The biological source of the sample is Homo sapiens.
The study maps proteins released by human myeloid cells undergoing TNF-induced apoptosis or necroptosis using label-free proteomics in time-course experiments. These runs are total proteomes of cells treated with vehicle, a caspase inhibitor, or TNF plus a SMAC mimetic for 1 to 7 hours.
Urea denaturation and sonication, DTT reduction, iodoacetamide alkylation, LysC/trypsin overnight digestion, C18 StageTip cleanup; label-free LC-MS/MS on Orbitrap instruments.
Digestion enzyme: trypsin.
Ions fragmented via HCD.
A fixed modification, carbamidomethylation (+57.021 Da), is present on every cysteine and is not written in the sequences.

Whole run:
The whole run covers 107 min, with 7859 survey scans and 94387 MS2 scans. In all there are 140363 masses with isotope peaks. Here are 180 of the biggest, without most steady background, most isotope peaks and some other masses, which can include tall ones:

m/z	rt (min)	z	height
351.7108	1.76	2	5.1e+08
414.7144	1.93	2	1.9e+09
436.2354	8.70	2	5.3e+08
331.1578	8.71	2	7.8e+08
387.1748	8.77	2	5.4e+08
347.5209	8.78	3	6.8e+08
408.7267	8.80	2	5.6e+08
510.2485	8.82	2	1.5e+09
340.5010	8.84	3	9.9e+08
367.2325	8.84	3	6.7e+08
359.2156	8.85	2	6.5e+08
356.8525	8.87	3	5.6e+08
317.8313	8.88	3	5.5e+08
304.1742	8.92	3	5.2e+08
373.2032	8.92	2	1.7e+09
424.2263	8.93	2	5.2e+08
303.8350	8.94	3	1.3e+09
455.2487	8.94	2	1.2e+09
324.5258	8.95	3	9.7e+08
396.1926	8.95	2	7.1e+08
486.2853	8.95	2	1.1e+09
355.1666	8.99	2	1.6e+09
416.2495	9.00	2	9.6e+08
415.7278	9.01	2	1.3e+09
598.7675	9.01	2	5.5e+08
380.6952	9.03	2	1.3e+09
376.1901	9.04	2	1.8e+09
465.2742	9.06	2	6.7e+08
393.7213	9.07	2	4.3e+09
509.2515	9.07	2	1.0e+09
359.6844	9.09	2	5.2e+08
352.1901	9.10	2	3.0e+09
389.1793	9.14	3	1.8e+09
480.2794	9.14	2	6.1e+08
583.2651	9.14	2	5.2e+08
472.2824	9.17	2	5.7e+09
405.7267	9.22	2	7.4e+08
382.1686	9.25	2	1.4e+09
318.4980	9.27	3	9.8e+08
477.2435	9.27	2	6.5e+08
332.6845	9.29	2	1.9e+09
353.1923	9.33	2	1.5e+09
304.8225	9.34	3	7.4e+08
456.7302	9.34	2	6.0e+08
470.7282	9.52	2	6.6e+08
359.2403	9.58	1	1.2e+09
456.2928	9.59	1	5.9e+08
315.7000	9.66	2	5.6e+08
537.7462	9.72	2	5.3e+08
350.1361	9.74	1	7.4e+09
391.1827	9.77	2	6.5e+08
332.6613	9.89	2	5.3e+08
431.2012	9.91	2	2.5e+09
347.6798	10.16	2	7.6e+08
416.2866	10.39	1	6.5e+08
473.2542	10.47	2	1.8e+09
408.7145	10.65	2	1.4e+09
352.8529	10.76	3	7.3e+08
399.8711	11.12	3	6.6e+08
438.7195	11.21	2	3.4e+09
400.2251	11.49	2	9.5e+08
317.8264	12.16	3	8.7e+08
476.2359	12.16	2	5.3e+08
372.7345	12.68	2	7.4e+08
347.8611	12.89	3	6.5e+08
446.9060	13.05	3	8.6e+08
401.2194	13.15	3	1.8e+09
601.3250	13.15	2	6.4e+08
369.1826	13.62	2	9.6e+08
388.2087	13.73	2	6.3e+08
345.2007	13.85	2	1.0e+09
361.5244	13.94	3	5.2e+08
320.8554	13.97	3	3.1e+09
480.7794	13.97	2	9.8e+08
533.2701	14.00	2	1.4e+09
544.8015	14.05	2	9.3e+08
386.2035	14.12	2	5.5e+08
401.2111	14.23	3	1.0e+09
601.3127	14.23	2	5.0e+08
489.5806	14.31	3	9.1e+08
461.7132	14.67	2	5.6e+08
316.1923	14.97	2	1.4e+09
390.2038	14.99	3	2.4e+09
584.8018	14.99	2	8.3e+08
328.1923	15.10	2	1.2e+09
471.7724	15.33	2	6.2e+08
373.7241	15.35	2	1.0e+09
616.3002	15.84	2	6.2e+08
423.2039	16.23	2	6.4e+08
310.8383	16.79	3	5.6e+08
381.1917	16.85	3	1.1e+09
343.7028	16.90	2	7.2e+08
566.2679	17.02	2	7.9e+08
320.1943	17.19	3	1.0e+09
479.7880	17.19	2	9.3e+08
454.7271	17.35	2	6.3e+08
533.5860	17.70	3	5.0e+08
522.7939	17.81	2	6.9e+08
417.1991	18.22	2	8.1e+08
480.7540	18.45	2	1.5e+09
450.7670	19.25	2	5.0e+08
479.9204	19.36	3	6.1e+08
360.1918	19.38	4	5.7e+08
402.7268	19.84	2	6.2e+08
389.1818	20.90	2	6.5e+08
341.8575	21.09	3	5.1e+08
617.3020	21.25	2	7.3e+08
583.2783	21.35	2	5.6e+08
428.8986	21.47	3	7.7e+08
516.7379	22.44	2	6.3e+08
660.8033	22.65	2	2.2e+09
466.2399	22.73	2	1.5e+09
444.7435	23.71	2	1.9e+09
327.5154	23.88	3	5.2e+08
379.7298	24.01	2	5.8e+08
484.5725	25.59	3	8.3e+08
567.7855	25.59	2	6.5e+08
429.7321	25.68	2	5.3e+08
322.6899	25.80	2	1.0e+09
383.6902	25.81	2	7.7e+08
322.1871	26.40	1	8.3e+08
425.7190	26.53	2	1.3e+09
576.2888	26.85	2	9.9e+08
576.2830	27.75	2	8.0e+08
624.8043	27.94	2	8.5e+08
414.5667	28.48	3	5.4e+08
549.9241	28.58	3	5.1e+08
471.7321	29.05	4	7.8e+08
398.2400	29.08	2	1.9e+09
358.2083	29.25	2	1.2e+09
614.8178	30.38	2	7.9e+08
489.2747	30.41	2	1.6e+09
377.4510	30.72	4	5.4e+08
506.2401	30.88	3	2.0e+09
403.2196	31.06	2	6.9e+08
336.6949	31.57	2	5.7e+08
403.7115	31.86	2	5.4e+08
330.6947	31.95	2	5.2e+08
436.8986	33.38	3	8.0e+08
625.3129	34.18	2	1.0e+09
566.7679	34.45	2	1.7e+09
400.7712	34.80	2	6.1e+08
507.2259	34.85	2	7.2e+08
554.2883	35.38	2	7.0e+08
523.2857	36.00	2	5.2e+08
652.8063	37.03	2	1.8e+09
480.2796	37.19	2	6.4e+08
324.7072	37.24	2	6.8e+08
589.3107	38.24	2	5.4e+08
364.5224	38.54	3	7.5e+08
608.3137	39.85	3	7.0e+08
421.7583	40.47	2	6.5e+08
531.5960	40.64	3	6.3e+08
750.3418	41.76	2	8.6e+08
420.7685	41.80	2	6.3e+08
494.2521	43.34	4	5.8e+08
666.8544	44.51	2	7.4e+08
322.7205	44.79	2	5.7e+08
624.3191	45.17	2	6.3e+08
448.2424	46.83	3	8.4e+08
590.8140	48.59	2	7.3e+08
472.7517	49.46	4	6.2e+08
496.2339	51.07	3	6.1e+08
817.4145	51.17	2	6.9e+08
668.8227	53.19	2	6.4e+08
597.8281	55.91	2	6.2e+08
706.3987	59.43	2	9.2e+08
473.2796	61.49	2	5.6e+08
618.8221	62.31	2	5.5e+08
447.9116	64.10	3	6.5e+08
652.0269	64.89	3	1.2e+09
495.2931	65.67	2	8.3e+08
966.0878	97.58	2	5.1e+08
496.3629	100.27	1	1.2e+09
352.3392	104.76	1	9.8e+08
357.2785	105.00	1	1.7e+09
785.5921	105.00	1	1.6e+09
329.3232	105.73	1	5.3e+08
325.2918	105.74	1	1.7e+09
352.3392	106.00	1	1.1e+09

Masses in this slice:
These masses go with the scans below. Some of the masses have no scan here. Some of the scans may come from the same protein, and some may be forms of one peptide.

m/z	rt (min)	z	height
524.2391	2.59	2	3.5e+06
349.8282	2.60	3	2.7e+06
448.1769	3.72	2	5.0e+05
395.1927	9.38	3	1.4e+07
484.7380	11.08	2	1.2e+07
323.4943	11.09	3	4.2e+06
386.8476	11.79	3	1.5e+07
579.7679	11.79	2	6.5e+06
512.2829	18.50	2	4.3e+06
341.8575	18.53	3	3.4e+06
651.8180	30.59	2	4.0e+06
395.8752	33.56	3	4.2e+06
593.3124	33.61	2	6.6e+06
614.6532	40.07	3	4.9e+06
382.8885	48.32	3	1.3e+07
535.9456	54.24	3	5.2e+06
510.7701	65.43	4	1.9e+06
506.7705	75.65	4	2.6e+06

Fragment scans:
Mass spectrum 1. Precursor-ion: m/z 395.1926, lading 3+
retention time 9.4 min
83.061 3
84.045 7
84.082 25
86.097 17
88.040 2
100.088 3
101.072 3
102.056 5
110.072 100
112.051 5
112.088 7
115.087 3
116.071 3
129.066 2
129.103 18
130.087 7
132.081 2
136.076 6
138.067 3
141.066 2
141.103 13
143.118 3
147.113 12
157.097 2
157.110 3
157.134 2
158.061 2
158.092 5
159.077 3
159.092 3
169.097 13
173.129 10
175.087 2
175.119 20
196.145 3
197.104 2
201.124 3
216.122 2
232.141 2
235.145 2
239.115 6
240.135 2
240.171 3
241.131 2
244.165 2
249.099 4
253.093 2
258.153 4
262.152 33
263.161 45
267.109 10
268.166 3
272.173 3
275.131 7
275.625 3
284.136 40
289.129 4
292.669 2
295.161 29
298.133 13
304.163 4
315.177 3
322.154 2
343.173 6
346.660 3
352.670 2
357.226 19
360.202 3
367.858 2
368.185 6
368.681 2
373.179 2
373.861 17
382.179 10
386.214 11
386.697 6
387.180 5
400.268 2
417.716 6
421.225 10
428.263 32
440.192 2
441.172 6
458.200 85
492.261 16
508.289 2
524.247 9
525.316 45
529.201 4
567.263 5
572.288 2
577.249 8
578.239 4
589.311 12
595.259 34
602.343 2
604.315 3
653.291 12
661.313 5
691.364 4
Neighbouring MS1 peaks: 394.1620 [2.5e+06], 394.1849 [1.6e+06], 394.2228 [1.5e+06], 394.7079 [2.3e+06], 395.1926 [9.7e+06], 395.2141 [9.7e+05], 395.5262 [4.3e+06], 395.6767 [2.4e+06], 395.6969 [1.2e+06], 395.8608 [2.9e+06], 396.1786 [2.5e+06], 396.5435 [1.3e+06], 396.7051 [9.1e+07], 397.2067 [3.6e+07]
Top hit: RGEDHPAVM[Oxidation]R (99%)
Peak assignments: 110.07 = immonium H, 458.20 = b4, 525.32 = y5-CH4SO, 263.16 = y5-CH4SO 2+, 595.26 = b5, 428.26 = y4-CH4SO, 295.16 = y5 2+, 175.12 = y1, 357.23 = y3-CH4SO, 373.86 = precursor-CH4SO 3+, 492.26 = y4, 298.13 = b5 2+, 589.31 = y5, 382.18 = b7 2+, 421.23 = y3, 577.25 = b5-H2O, 84.05 = immonium E-H2O, 112.09 = immonium R-NH3, 343.17 = b3, 441.17 = b4-NH3, 567.26 = a5, 102.06 = immonium E, 158.09 = y1-NH3, 289.13 = b5-H2O 2+, 346.66 = b6 2+, 157.11 = y1-H2O, 315.18 = a3, 268.17 = int(PAV), 440.19 = b4-H2O, 197.10 = b2-NH3, 88.04 = immonium D, 322.15 = y2, 572.29 = y5-NH3

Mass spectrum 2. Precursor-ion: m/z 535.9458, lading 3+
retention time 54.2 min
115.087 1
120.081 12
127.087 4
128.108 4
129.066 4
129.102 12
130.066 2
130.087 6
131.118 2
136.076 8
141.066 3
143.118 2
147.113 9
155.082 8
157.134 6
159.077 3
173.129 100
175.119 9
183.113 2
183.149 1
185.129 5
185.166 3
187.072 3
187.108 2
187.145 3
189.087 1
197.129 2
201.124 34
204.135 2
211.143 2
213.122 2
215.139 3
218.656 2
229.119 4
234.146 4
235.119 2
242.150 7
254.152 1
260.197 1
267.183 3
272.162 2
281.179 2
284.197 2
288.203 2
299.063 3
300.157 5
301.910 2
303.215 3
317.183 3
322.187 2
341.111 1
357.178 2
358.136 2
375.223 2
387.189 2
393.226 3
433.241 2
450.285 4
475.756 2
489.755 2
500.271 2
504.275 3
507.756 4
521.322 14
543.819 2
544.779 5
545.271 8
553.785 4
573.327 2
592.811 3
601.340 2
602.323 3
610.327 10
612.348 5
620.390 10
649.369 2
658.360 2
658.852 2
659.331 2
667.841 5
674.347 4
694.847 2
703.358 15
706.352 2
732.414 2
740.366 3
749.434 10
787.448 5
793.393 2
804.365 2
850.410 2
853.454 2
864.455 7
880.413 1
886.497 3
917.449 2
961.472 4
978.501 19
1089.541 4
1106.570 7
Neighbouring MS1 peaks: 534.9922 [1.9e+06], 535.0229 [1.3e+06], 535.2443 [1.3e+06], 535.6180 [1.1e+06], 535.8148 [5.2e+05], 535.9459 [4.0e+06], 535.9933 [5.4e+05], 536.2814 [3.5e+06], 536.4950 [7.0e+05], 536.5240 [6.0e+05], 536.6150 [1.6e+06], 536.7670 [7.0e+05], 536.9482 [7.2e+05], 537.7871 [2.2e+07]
Top hit: TVAEVQETLAEM[Oxidation]IR (70%)
Peak assignments: 173.13 = a2, 201.12 = b2, 978.50 = y8, 703.36 = y12 2+, 610.33 = b6-H2O, 175.12 = y1, 545.27 = y9-NH3 2+, 1106.57 = y9, 157.13 = int(LA-CO), 667.84 = y11 2+, 544.78 = y9-H2O 2+, 185.13 = int(LA), 300.16 = int(VAE), 229.12 = int(EV), 961.47 = y8-NH3, 553.79 = y9 2+, 1089.54 = y9-NH3, 740.37 = b7-NH3, 187.15 = int(TL-CO), 215.14 = int(TL), 694.85 = y12-NH3 2+, 357.18 = int(EVQ), 659.33 = y11-NH3 2+, 489.76 = y8 2+, 500.27 = b5, 272.16 = b3, 197.13 = int(TL-H2O), 288.20 = y2, 183.11 = b2-H2O, 254.15 = b3-H2O

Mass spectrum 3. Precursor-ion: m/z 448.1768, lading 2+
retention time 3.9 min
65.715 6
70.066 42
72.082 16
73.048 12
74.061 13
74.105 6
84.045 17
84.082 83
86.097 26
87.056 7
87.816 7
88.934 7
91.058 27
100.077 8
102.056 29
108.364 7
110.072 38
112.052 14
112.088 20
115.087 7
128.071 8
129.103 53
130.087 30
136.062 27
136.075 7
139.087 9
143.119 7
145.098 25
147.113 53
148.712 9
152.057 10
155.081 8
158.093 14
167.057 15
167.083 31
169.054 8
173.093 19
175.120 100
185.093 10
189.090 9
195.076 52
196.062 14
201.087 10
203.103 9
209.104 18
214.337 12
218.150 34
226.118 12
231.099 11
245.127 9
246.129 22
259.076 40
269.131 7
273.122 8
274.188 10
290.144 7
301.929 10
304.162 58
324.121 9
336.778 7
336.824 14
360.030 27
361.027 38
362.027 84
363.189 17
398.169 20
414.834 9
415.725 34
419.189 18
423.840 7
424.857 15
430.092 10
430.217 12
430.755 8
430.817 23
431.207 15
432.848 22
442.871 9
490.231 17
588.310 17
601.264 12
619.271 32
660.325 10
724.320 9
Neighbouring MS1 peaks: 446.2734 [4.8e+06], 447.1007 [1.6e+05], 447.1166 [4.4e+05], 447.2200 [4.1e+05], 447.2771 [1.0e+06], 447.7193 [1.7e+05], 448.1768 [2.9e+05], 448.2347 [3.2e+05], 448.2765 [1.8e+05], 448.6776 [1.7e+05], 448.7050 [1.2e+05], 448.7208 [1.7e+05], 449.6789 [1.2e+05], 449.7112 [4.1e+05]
Top hit: EM[Oxidation]EADER (98%)
Peak assignments: 175.12 = y1, 304.16 = y2, 259.08 = b2-H2O, 619.27 = y5, 102.06 = a1, 112.09 = immonium R-NH3, 419.19 = y3, 84.05 = immonium E-H2O, 490.23 = y4, 158.09 = y1-NH3, 601.26 = y5-H2O

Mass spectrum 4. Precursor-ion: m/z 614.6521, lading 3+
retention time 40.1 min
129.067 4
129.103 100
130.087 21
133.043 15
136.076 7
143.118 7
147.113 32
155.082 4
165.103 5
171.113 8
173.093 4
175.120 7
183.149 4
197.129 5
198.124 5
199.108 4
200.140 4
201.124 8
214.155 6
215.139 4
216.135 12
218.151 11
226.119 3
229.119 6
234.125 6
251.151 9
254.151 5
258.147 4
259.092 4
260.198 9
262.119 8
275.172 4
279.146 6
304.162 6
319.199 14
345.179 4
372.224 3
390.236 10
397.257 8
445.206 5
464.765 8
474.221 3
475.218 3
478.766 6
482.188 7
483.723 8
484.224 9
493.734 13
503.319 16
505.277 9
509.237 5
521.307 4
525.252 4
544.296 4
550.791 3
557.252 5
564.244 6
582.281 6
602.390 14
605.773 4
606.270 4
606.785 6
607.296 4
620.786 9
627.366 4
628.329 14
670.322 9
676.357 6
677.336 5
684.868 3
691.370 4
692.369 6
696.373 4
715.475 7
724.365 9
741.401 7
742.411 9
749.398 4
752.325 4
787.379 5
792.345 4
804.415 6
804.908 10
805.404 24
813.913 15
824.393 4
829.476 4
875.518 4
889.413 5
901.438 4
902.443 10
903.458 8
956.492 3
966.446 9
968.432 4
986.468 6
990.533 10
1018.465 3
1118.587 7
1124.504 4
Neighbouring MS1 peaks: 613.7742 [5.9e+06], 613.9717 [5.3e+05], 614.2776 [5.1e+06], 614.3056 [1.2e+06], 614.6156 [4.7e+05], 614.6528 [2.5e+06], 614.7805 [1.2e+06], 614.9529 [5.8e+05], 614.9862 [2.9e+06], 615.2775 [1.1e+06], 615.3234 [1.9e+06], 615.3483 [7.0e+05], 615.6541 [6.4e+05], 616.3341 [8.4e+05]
Top hit: SKEELHQDCLVLATAK (99%)
Peak assignments: 129.10 = y1-H2O, 147.11 = y1, 805.40 = y14-NH3 2+, 130.09 = y1-NH3, 503.32 = y5, 813.91 = y14 2+, 133.04 = immonium C(cam), 602.39 = y6, 319.20 = y3, 628.33 = y11 2+, 216.14 = b2, 218.15 = y2, 390.24 = y4, 804.91 = y14-H2O 2+, 990.53 = y9, 724.37 = b6, 670.32 = b11 2+, 484.22 = b8 2+, 620.79 = b10 2+, 201.12 = y2-NH3, 1118.59 = y10, 715.48 = y7, 676.36 = y12-NH3 2+, 564.24 = b9 2+, 509.24 = int(EELH), 198.12 = b2-H2O, 200.14 = y2-H2O, 345.18 = b3, 696.37 = a6, 749.40 = y13 2+, 173.09 = b3 2+, 199.11 = b2-NH3, 684.87 = y12 2+, 550.79 = y10-H2O 2+, 474.22 = b4, 372.22 = y4-H2O

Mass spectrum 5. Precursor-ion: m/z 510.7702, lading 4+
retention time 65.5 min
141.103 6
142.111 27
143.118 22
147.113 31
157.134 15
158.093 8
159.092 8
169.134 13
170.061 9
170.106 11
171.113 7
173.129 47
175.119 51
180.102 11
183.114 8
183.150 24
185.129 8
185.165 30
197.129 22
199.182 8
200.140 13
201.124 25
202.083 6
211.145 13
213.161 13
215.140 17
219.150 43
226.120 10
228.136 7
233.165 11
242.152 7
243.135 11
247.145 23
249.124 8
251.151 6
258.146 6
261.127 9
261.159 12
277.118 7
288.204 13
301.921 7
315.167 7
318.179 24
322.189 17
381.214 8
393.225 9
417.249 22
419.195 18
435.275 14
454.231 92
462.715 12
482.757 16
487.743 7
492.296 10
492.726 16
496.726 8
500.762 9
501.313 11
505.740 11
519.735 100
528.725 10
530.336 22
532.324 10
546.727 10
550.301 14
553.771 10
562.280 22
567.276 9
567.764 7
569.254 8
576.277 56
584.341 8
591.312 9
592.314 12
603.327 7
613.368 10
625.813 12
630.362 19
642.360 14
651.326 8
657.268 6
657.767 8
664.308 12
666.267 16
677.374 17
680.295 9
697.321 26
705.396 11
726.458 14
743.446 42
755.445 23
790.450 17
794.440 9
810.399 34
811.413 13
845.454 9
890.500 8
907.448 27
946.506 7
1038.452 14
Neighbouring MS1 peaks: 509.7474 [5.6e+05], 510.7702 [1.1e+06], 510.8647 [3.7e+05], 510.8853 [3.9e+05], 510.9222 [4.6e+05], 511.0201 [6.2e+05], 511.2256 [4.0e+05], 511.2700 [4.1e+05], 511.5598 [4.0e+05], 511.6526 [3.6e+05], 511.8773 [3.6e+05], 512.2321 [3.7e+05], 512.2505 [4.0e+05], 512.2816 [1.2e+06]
Top hit: ELRDHADSNIVIM[Oxidation]LVGNK (99%)
Peak assignments: 519.74 = b9 2+, 576.28 = b10 2+, 147.11 = y1, 318.18 = y3, 417.25 = y4, 530.34 = y5, 419.20 = b7 2+, 215.14 = a2, 790.45 = y7, 677.37 = y6, 726.46 = y7-CH4SO, 1038.45 = b9, 462.72 = b8 2+, 261.16 = y2, 625.81 = b11 2+, 243.14 = b2, 613.37 = y6-CH4SO, 567.28 = b10-H2O 2+, 249.12 = b4-NH3 2+, 651.33 = b5, 315.17 = int(SNI), 567.76 = b10-NH3 2+

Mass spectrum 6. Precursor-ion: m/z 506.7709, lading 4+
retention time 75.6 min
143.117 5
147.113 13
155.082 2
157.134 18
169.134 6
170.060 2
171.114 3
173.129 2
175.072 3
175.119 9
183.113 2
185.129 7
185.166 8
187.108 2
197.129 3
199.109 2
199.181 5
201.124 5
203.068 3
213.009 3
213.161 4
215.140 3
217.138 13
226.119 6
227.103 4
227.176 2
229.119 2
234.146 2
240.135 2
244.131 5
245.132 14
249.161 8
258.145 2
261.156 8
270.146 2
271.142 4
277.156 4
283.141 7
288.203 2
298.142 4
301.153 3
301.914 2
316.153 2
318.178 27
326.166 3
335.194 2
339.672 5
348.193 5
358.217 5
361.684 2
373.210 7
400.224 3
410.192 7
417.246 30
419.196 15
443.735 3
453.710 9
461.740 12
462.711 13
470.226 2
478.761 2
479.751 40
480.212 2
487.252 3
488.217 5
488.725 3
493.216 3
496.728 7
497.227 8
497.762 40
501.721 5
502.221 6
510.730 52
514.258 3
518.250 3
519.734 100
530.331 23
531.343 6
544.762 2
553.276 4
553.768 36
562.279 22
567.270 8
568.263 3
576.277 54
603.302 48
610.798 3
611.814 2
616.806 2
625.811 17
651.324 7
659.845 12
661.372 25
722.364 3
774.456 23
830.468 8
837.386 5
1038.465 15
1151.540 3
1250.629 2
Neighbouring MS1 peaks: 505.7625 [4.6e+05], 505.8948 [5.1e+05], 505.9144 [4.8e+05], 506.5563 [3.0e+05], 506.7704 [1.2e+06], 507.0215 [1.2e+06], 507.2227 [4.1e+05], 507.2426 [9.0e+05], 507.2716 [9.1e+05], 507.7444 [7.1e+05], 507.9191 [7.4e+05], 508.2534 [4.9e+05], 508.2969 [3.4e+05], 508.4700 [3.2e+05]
Against scan 5, this peptide measures about 16.00 Da lighter. Shared peaks include that scan's b9 2+, b10 2+, b11 2+, y1, y2, y3, y4 and y5. Shifted by that mass: scan 5's y6 to 661.37, y7 to 774.46.
Top hit: ELRDHADSNIVIMLVGNK (99%)
Peak assignments: 519.73 = b9 2+, 576.28 = b10 2+, 510.73 = b9-H2O 2+, 417.25 = y4, 318.18 = y3, 661.37 = y6, 530.33 = y5, 774.46 = y7, 625.81 = b11 2+, 1038.47 = b9, 419.20 = b7 2+, 245.13 = int(IM), 147.11 = y1, 217.14 = int(IM-CO), 462.71 = b8 2+, 453.71 = b8-H2O 2+, 261.16 = y2, 567.27 = b10-H2O 2+, 185.17 = int(IV-CO), 410.19 = b7-H2O 2+, 651.32 = b5, 358.22 = int(IML), 837.39 = b7, 244.13 = y2-NH3, 213.16 = int(IV), 271.14 = int(VGN), 203.07 = int(DS), 215.14 = a2, 175.07 = int(DS-CO), 400.22 = y4-NH3, 301.15 = y3-NH3, 722.36 = b6, 1151.54 = b10, 514.26 = b4, 326.17 = b5 2+, 361.68 = b6 2+, 616.81 = b11-H2O 2+

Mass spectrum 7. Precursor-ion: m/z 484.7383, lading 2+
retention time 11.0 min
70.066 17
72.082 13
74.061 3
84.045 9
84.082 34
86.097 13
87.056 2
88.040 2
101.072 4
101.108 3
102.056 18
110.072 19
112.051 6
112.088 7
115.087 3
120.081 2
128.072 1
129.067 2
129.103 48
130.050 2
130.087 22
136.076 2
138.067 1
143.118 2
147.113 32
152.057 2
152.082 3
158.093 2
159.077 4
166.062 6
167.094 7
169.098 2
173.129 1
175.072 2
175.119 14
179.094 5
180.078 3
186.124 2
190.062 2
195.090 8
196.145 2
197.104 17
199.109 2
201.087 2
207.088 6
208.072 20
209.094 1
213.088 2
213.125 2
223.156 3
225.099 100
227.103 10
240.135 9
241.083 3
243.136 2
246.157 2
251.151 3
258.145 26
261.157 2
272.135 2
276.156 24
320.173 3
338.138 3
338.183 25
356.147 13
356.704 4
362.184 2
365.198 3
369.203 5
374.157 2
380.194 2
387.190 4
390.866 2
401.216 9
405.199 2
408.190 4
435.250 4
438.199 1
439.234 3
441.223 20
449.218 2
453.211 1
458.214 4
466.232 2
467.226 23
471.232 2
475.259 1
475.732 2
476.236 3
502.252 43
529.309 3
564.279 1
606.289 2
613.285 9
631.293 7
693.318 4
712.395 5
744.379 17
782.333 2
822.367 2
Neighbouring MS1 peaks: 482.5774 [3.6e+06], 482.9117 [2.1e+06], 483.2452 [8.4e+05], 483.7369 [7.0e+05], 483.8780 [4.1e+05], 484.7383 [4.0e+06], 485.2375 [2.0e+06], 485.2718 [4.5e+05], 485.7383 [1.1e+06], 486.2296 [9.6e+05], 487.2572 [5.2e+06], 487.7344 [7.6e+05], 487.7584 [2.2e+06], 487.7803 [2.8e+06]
Top hit: SHLEPEEK (99%)
Peak assignments: 225.10 = b2, 129.10 = y1-H2O, 502.25 = y4, 84.08 = immonium K-NH3, 147.11 = y1, 258.15 = y2-H2O, 338.18 = b3, 276.16 = y2, 467.23 = b4, 130.09 = y1-NH3, 441.22 = y7 2+, 110.07 = immonium H, 102.06 = immonium E, 744.38 = y6, 70.07 = immonium P, 197.10 = a2, 86.10 = immonium L/I, 356.15 = int(EPE), 227.10 = int(EP), 84.05 = immonium E-H2O, 613.29 = y5-H2O, 631.29 = y5, 207.09 = b2-H2O, 693.32 = b6, 387.19 = y3-H2O, 251.15 = int(HL), 320.17 = b3-H2O, 101.11 = immonium K, 439.23 = a4, 338.14 = int(EPE-H2O), 223.16 = int(HL-CO), 199.11 = int(EP-CO), 405.20 = y3, 449.22 = b4-H2O, 243.14 = int(LE), 380.19 = int(HLE), 475.73 = precursor-H2O 2+, 362.18 = int(HLE-H2O), 822.37 = b7, 209.09 = int(EP-H2O), 564.28 = b5

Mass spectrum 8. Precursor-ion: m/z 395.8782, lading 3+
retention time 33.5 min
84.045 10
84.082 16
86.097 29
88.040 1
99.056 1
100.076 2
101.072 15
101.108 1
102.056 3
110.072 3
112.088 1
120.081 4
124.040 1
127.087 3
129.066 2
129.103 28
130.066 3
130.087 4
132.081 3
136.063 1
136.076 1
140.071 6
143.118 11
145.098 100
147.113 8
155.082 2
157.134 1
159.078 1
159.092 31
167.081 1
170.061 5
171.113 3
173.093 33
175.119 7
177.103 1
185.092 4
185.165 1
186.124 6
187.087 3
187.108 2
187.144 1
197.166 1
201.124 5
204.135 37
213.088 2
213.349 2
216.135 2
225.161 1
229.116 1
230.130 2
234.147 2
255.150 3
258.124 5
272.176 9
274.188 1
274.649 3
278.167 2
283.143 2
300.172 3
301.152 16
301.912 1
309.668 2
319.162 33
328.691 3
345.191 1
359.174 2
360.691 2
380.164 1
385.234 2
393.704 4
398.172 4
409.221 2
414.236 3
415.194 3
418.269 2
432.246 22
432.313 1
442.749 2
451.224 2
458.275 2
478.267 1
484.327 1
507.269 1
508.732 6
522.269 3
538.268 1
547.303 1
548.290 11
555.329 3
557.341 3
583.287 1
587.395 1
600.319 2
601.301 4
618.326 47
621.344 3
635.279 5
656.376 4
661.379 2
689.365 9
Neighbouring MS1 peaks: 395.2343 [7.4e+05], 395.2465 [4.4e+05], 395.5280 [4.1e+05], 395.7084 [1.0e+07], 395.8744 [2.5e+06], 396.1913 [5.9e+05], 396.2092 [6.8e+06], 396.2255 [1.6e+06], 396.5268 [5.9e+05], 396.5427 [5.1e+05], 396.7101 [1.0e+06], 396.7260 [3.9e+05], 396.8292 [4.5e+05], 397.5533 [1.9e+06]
Top hit: ETADITHALSK (90%)
Peak assignments: 86.10 = immonium L/I, 129.10 = y1-H2O, 84.08 = immonium K-NH3, 84.05 = immonium E-H2O, 147.11 = y1, 201.12 = y4-NH3 2+, 656.38 = y6, 130.09 = y1-NH3, 110.07 = immonium H, 102.06 = a1, 328.69 = y6 2+, 555.33 = y5, 278.17 = y5 2+, 442.75 = y8 2+, 418.27 = y4, 234.15 = y2, 213.09 = b2-H2O, 216.14 = y2-H2O, 385.23 = y7 2+, 101.11 = immonium K, 478.27 = y9 2+, 88.04 = immonium D

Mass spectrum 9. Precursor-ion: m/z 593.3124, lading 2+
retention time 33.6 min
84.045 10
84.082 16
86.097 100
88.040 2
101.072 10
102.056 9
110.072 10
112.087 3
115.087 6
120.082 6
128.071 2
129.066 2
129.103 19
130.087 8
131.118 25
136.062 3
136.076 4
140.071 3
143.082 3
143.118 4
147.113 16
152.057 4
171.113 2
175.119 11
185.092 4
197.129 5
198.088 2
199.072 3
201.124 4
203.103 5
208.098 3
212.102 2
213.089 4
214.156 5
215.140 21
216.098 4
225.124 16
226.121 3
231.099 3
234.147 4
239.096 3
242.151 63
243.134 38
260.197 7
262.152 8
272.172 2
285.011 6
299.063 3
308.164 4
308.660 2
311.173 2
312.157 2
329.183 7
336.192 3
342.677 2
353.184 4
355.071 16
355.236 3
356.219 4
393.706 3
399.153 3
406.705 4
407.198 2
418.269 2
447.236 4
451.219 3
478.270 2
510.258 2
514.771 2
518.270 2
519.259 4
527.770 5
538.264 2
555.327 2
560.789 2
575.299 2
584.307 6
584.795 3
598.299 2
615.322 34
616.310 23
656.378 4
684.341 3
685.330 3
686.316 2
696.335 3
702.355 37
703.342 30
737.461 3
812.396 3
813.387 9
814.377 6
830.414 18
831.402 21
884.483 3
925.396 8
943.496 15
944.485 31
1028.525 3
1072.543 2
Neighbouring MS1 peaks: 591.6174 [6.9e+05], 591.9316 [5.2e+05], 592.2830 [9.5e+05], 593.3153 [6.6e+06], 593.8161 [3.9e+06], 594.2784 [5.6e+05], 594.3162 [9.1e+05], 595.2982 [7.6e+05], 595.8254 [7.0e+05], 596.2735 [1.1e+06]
Same neutral mass as scan 8, at another charge and at about the same time. Recurring here: scan 8's y1, y2, y4, y5, y6 and y9 2+.
Top hit: ETADITHALSK (90%)
Peak assignments: 86.10 = immonium L/I, 129.10 = y1-H2O, 147.11 = y1, 84.08 = immonium K-NH3, 84.05 = immonium E-H2O, 110.07 = immonium H, 102.06 = a1, 130.09 = y1-NH3, 584.31 = precursor-H2O 2+, 203.10 = a2, 234.15 = y2, 213.09 = b2-H2O, 656.38 = y6, 399.15 = b4-H2O, 231.10 = b2, 584.80 = precursor-NH3 2+, 884.48 = y8, 555.33 = y5, 478.27 = y9 2+, 418.27 = y4, 88.04 = immonium D

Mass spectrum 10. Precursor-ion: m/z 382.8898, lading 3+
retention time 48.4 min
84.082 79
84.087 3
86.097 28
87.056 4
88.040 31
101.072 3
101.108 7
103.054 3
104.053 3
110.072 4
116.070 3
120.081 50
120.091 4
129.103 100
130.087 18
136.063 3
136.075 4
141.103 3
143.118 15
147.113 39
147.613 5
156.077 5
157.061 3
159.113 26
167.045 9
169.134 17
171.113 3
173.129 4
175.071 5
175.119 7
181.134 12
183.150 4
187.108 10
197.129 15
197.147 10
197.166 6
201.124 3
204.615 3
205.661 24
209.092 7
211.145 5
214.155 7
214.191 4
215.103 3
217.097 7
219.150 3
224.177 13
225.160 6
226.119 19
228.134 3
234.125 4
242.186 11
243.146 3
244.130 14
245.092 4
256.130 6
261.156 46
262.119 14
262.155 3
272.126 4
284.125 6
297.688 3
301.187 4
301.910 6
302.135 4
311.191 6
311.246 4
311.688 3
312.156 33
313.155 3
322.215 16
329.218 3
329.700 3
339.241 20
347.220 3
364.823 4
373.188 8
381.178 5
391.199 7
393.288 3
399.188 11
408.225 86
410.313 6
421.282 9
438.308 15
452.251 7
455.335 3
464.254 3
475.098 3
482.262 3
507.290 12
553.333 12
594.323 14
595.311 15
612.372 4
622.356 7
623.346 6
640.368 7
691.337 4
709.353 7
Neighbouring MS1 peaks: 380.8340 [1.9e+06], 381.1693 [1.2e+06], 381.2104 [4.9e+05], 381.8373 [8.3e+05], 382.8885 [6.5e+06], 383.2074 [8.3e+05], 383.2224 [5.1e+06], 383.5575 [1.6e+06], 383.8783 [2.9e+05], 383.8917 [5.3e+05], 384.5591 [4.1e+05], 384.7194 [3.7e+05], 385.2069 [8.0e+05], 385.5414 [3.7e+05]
Top hit: KLPVDSVFNK (99%)
Peak assignments: 129.10 = y1-H2O, 408.23 = y3, 84.08 = immonium K-NH3, 120.08 = immonium F, 261.16 = y2, 147.11 = y1, 312.16 = int(PVD), 88.04 = immonium D, 86.10 = immonium L/I, 159.11 = int(SV-CO), 339.24 = b3, 130.09 = y1-NH3, 169.13 = int(PV-CO), 322.22 = b3-NH3, 197.13 = int(PV), 438.31 = b4, 244.13 = y2-NH3, 594.32 = y5, 262.12 = int(FN), 224.18 = b2-H2O, 507.29 = y4, 553.33 = b5, 242.19 = b2, 399.19 = int(PVDS), 187.11 = int(SV), 421.28 = b4-NH3, 391.20 = y3-NH3, 709.35 = y6, 640.37 = b6, 622.36 = b6-H2O, 101.11 = a1, 225.16 = b2-NH3, 284.13 = int(VDS-H2O), 410.31 = a4, 623.35 = b6-NH3, 211.15 = b4-NH3 2+, 302.14 = int(VDS), 612.37 = a6, 214.19 = a2, 311.25 = a3, 691.34 = y6-H2O, 234.13 = int(FN-CO), 87.06 = immonium N, 243.15 = y2-H2O, 204.62 = y3 2+, 215.10 = int(VD)

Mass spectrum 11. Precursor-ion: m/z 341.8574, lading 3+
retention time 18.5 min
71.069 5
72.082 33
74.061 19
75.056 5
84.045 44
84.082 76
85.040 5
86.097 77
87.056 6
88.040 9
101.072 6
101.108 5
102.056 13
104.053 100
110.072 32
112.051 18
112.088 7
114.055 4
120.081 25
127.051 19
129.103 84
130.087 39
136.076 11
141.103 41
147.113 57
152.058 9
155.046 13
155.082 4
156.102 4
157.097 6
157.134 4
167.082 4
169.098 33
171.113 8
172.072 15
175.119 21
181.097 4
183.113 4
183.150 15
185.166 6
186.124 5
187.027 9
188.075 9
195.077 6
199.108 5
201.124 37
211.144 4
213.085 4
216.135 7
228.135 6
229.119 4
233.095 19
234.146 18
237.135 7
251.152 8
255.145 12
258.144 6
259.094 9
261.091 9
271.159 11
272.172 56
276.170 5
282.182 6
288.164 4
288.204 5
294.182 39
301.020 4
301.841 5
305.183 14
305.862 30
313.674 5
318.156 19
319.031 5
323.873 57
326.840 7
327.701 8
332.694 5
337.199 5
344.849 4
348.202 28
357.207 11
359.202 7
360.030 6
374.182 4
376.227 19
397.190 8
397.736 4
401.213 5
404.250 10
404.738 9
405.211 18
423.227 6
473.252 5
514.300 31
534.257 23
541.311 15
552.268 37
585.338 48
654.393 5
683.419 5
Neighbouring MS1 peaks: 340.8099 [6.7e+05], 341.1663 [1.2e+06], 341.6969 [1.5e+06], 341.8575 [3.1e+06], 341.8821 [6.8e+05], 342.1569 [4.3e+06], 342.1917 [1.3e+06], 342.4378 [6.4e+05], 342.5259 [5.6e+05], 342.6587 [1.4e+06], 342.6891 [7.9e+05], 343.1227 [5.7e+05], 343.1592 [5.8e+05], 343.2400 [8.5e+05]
Top hit: GNTPLHVASK (99%)
Peak assignments: 129.10 = y1-H2O, 86.10 = immonium L/I, 84.08 = immonium K-NH3, 147.11 = y1, 130.09 = y1-NH3, 72.08 = immonium V, 110.07 = immonium H, 348.20 = int(PLH), 376.23 = y7 2+, 74.06 = y1 2+, 234.15 = y2, 172.07 = b2, 541.31 = y5, 305.18 = y3, 155.05 = b2-NH3, 271.16 = y5 2+, 404.25 = y4, 251.15 = y7 3+, 327.70 = y6 2+, 216.14 = y2-H2O, 258.14 = int(VAS), 87.06 = immonium N, 654.39 = y6, 101.11 = immonium K

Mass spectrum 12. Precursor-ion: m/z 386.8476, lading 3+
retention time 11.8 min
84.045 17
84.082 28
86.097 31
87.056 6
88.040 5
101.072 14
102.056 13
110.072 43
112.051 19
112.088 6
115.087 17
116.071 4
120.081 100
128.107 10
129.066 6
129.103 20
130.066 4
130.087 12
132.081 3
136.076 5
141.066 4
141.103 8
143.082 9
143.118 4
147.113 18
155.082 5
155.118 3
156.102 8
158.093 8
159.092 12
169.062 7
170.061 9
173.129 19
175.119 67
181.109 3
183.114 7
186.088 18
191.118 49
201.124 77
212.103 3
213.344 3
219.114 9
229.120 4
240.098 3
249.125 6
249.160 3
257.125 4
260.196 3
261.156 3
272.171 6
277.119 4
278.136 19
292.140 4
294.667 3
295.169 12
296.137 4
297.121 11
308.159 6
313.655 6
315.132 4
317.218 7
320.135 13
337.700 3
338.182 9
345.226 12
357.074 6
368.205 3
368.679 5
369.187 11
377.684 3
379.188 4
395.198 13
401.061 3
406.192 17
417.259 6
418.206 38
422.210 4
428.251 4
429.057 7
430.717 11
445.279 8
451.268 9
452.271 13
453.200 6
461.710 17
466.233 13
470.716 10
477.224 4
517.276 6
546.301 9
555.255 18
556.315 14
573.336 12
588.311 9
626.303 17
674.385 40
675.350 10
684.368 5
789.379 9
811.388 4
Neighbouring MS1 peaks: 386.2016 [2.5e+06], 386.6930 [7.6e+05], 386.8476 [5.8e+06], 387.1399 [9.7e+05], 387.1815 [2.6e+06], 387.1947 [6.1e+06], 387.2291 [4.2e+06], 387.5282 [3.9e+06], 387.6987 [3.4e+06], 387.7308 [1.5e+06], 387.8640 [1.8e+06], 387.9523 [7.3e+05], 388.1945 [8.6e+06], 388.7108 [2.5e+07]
Top hit: AFEGQAHGADR (99%)
Peak assignments: 120.08 = immonium F, 175.12 = y1, 191.12 = a2, 110.07 = immonium H, 418.21 = y4, 278.14 = y5 2+, 626.30 = y6, 84.05 = immonium E-H2O, 406.19 = y8 2+, 461.71 = y9-H2O 2+, 101.07 = immonium Q, 102.06 = immonium E, 297.12 = int(EGQ-H2O), 470.72 = y9 2+, 219.11 = b2, 158.09 = y1-NH3, 313.66 = y6 2+, 112.09 = immonium R-NH3, 88.04 = immonium D, 368.68 = y7-H2O 2+, 315.13 = int(EGQ), 257.13 = int(GQA), 811.39 = y8, 377.68 = y7 2+

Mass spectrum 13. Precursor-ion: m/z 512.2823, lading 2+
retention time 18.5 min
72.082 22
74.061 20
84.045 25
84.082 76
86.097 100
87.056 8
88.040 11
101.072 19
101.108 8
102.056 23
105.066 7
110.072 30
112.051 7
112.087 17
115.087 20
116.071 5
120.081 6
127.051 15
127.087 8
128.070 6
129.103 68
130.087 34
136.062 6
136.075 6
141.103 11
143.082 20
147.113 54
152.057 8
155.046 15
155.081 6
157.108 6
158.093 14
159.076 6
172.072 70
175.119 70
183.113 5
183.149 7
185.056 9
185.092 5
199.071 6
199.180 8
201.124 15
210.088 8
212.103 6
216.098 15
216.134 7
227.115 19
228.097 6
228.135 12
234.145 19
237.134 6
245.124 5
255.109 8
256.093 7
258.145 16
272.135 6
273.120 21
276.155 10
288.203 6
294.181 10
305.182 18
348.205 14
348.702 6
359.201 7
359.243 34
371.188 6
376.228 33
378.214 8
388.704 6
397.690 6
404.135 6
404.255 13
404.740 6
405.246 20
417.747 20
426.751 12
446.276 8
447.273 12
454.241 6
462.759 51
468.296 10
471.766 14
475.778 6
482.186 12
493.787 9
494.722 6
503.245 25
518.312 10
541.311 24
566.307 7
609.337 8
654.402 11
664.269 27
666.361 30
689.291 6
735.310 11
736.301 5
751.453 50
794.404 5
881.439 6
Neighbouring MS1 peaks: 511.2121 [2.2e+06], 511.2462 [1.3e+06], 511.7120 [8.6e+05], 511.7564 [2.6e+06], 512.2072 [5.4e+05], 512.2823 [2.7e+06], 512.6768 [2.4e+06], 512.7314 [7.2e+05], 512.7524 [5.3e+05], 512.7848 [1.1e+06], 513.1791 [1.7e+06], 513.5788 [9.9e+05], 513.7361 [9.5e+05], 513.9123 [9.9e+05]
The same neutral mass as scan 11, in a different charge state and at about the same time. The peaks in common include that scan's b2, y1, y2, y3, y4, y5, y6 and y7 2+.
Top hit: GNTPLHVASK (99%)
Peak assignments: 86.10 = immonium L/I, 84.08 = immonium K-NH3, 172.07 = b2, 129.10 = y1-H2O, 147.11 = y1, 751.45 = y7, 130.09 = y1-NH3, 376.23 = y7 2+, 110.07 = immonium H, 541.31 = y5, 72.08 = immonium V, 273.12 = b3, 417.75 = y8-H2O 2+, 74.06 = immonium T, 234.15 = y2, 305.18 = y3, 258.15 = int(VAS), 155.05 = b2-NH3, 348.21 = int(PLH), 404.26 = y4, 426.75 = y8 2+, 447.27 = int(PLHV), 654.40 = y6, 518.31 = int(PLHVA), 87.06 = immonium N, 255.11 = b3-H2O, 101.11 = immonium K, 216.13 = y2-H2O, 256.09 = b3-NH3, 245.12 = a3

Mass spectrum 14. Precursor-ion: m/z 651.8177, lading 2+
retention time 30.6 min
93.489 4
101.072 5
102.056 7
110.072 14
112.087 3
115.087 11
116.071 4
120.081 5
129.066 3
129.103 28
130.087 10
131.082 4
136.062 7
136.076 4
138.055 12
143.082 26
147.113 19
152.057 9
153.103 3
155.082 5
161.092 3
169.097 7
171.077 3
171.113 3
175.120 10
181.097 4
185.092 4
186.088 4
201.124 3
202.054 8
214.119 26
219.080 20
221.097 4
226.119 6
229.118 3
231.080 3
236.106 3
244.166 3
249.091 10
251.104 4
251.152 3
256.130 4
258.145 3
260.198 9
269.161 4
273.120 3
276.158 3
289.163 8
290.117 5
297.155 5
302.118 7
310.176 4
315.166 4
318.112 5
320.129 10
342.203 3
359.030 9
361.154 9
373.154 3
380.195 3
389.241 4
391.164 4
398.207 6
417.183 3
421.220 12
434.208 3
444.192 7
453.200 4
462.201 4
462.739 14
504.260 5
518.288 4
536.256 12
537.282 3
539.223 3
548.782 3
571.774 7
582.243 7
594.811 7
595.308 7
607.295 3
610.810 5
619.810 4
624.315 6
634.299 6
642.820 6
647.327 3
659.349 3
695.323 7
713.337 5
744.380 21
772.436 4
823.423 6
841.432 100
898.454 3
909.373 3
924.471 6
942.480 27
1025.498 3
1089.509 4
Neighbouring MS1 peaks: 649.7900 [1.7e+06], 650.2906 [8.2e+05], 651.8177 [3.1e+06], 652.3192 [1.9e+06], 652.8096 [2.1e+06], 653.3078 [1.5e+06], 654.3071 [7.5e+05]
Top hit: AAAM[Oxidation]TPPEEELK (99%)
Peak assignments: 841.43 = y7, 129.10 = y1-H2O, 942.48 = y8, 143.08 = b2, 214.12 = b3, 744.38 = y6, 219.08 = int(AM[Oxidation]), 147.11 = y1, 462.74 = y8-H2O 2+, 421.22 = y7 2+, 536.26 = y9-H2O 2+, 115.09 = a2, 320.13 = int(AM[Oxidation]T), 249.09 = int(M[Oxidation]T), 130.09 = y1-NH3, 361.15 = b4, 260.20 = y2, 444.19 = b5-H2O, 571.77 = y10-H2O 2+, 302.12 = int(AM[Oxidation]T-H2O), 582.24 = int(PPEEE), 695.32 = int(PPEEEL), 102.06 = immonium E, 823.42 = y7-H2O, 924.47 = y8-H2O, 398.21 = b5-CH4SO, 290.12 = int(AAM[Oxidation]), 297.16 = b4-CH4SO, 221.10 = int(M[Oxidation]T-CO), 453.20 = int(PPEE), 518.29 = y4, 462.20 = b5, 1089.51 = y9, 389.24 = y3, 391.16 = int(AAM[Oxidation]T), 607.30 = y11-H2O 2+, 647.33 = y5, 434.21 = a5, 231.08 = int(M[Oxidation]T-H2O), 417.18 = int(AM[Oxidation]TP)

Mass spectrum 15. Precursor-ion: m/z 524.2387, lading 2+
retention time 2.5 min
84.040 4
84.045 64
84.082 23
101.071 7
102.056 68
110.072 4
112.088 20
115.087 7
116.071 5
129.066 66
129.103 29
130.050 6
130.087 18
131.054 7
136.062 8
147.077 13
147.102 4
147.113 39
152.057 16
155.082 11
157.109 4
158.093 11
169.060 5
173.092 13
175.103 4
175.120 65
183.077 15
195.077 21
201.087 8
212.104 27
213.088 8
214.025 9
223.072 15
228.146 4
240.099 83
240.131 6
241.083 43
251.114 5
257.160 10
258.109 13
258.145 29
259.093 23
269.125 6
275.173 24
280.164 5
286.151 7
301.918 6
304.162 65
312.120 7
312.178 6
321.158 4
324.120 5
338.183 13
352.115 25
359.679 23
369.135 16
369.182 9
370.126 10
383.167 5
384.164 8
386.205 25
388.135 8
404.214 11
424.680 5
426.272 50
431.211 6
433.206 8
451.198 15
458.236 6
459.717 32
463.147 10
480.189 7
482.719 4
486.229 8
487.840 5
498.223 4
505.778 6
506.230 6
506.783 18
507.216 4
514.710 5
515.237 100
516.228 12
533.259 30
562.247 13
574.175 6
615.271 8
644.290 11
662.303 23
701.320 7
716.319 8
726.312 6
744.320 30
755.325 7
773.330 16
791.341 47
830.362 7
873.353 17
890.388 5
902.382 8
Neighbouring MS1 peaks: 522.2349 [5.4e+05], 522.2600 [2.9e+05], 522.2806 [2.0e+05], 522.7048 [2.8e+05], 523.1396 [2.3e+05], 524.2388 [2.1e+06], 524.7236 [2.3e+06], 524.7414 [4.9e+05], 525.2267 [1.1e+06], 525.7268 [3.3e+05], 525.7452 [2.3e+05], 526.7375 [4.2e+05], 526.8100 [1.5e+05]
Top hit: EAEREEER (99%)
Peak assignments: 515.24 = precursor-H2O 2+, 102.06 = a1, 175.12 = y1, 304.16 = y2, 84.05 = immonium E-H2O, 459.72 = y7 2+, 744.32 = b6, 359.68 = y5 2+, 112.09 = immonium R-NH3, 873.35 = b7, 183.08 = b2-H2O, 451.20 = y7-NH3 2+, 173.09 = a2, 562.25 = y4, 158.09 = y1-NH3, 370.13 = int(EEE-H2O), 716.32 = a6, 615.27 = b5, 433.21 = y3, 486.23 = b4, 388.14 = int(EEE), 201.09 = b2, 286.15 = y2-H2O, 701.32 = y5-NH3, 830.36 = y6-NH3, 312.12 = b3-H2O, 726.31 = b6-H2O, 458.24 = a4, 157.11 = y1-H2O

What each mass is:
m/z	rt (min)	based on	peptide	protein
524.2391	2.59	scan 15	EAEREEER	RBM25
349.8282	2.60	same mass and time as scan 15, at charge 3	EAEREEER	RBM25
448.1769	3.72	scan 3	EM[Oxidation]EADER	RBM25
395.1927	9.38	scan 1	RGEDHPAVM[Oxidation]R	HIRIP3
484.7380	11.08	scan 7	SHLEPEEK	HIRIP3
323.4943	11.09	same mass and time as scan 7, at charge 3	SHLEPEEK	HIRIP3
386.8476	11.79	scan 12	AFEGQAHGADR	SLC2A14 (or a close relative)
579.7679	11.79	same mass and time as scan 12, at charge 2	AFEGQAHGADR	SLC2A14 (or a close relative)
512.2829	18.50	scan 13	GNTPLHVASK	GIT2
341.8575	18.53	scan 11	GNTPLHVASK	GIT2
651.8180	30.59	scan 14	AAAM[Oxidation]TPPEEELK	RAB3GAP1
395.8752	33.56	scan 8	ETADITHALSK	RAB3GAP1
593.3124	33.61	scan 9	ETADITHALSK	RAB3GAP1
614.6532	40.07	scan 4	SKEELHQDCLVLATAK	GEMIN5
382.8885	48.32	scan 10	KLPVDSVFNK	RBM25
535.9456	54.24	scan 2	TVAEVQETLAEM[Oxidation]IR (uncertain)	GEMIN5, if the peptide is right
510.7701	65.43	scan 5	ELRDHADSNIVIM[Oxidation]LVGNK	RAB11B (or a close relative)
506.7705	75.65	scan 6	ELRDHADSNIVIMLVGNK	RAB11B (or a close relative)

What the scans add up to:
- Scans 1 and 7: 2 peptides of HIRA-interacting protein 3 (HIRIP3, Q9BW71). These scans cover residues 40-47 and 419-428 of its 556 residues.
- Scans 3, 10 and 15: 3 peptides of RNA-binding protein 25 (RBM25, P49756). These scans cover residues 478-485, 528-534 and 688-697 of its 843 residues.
- Scans 8, 9 and 14: 2 peptides of Rab3 GTPase-activating protein catalytic subunit (RAB3GAP1, Q15042). These scans cover residues 356-366 and 904-915 of its 981 residues.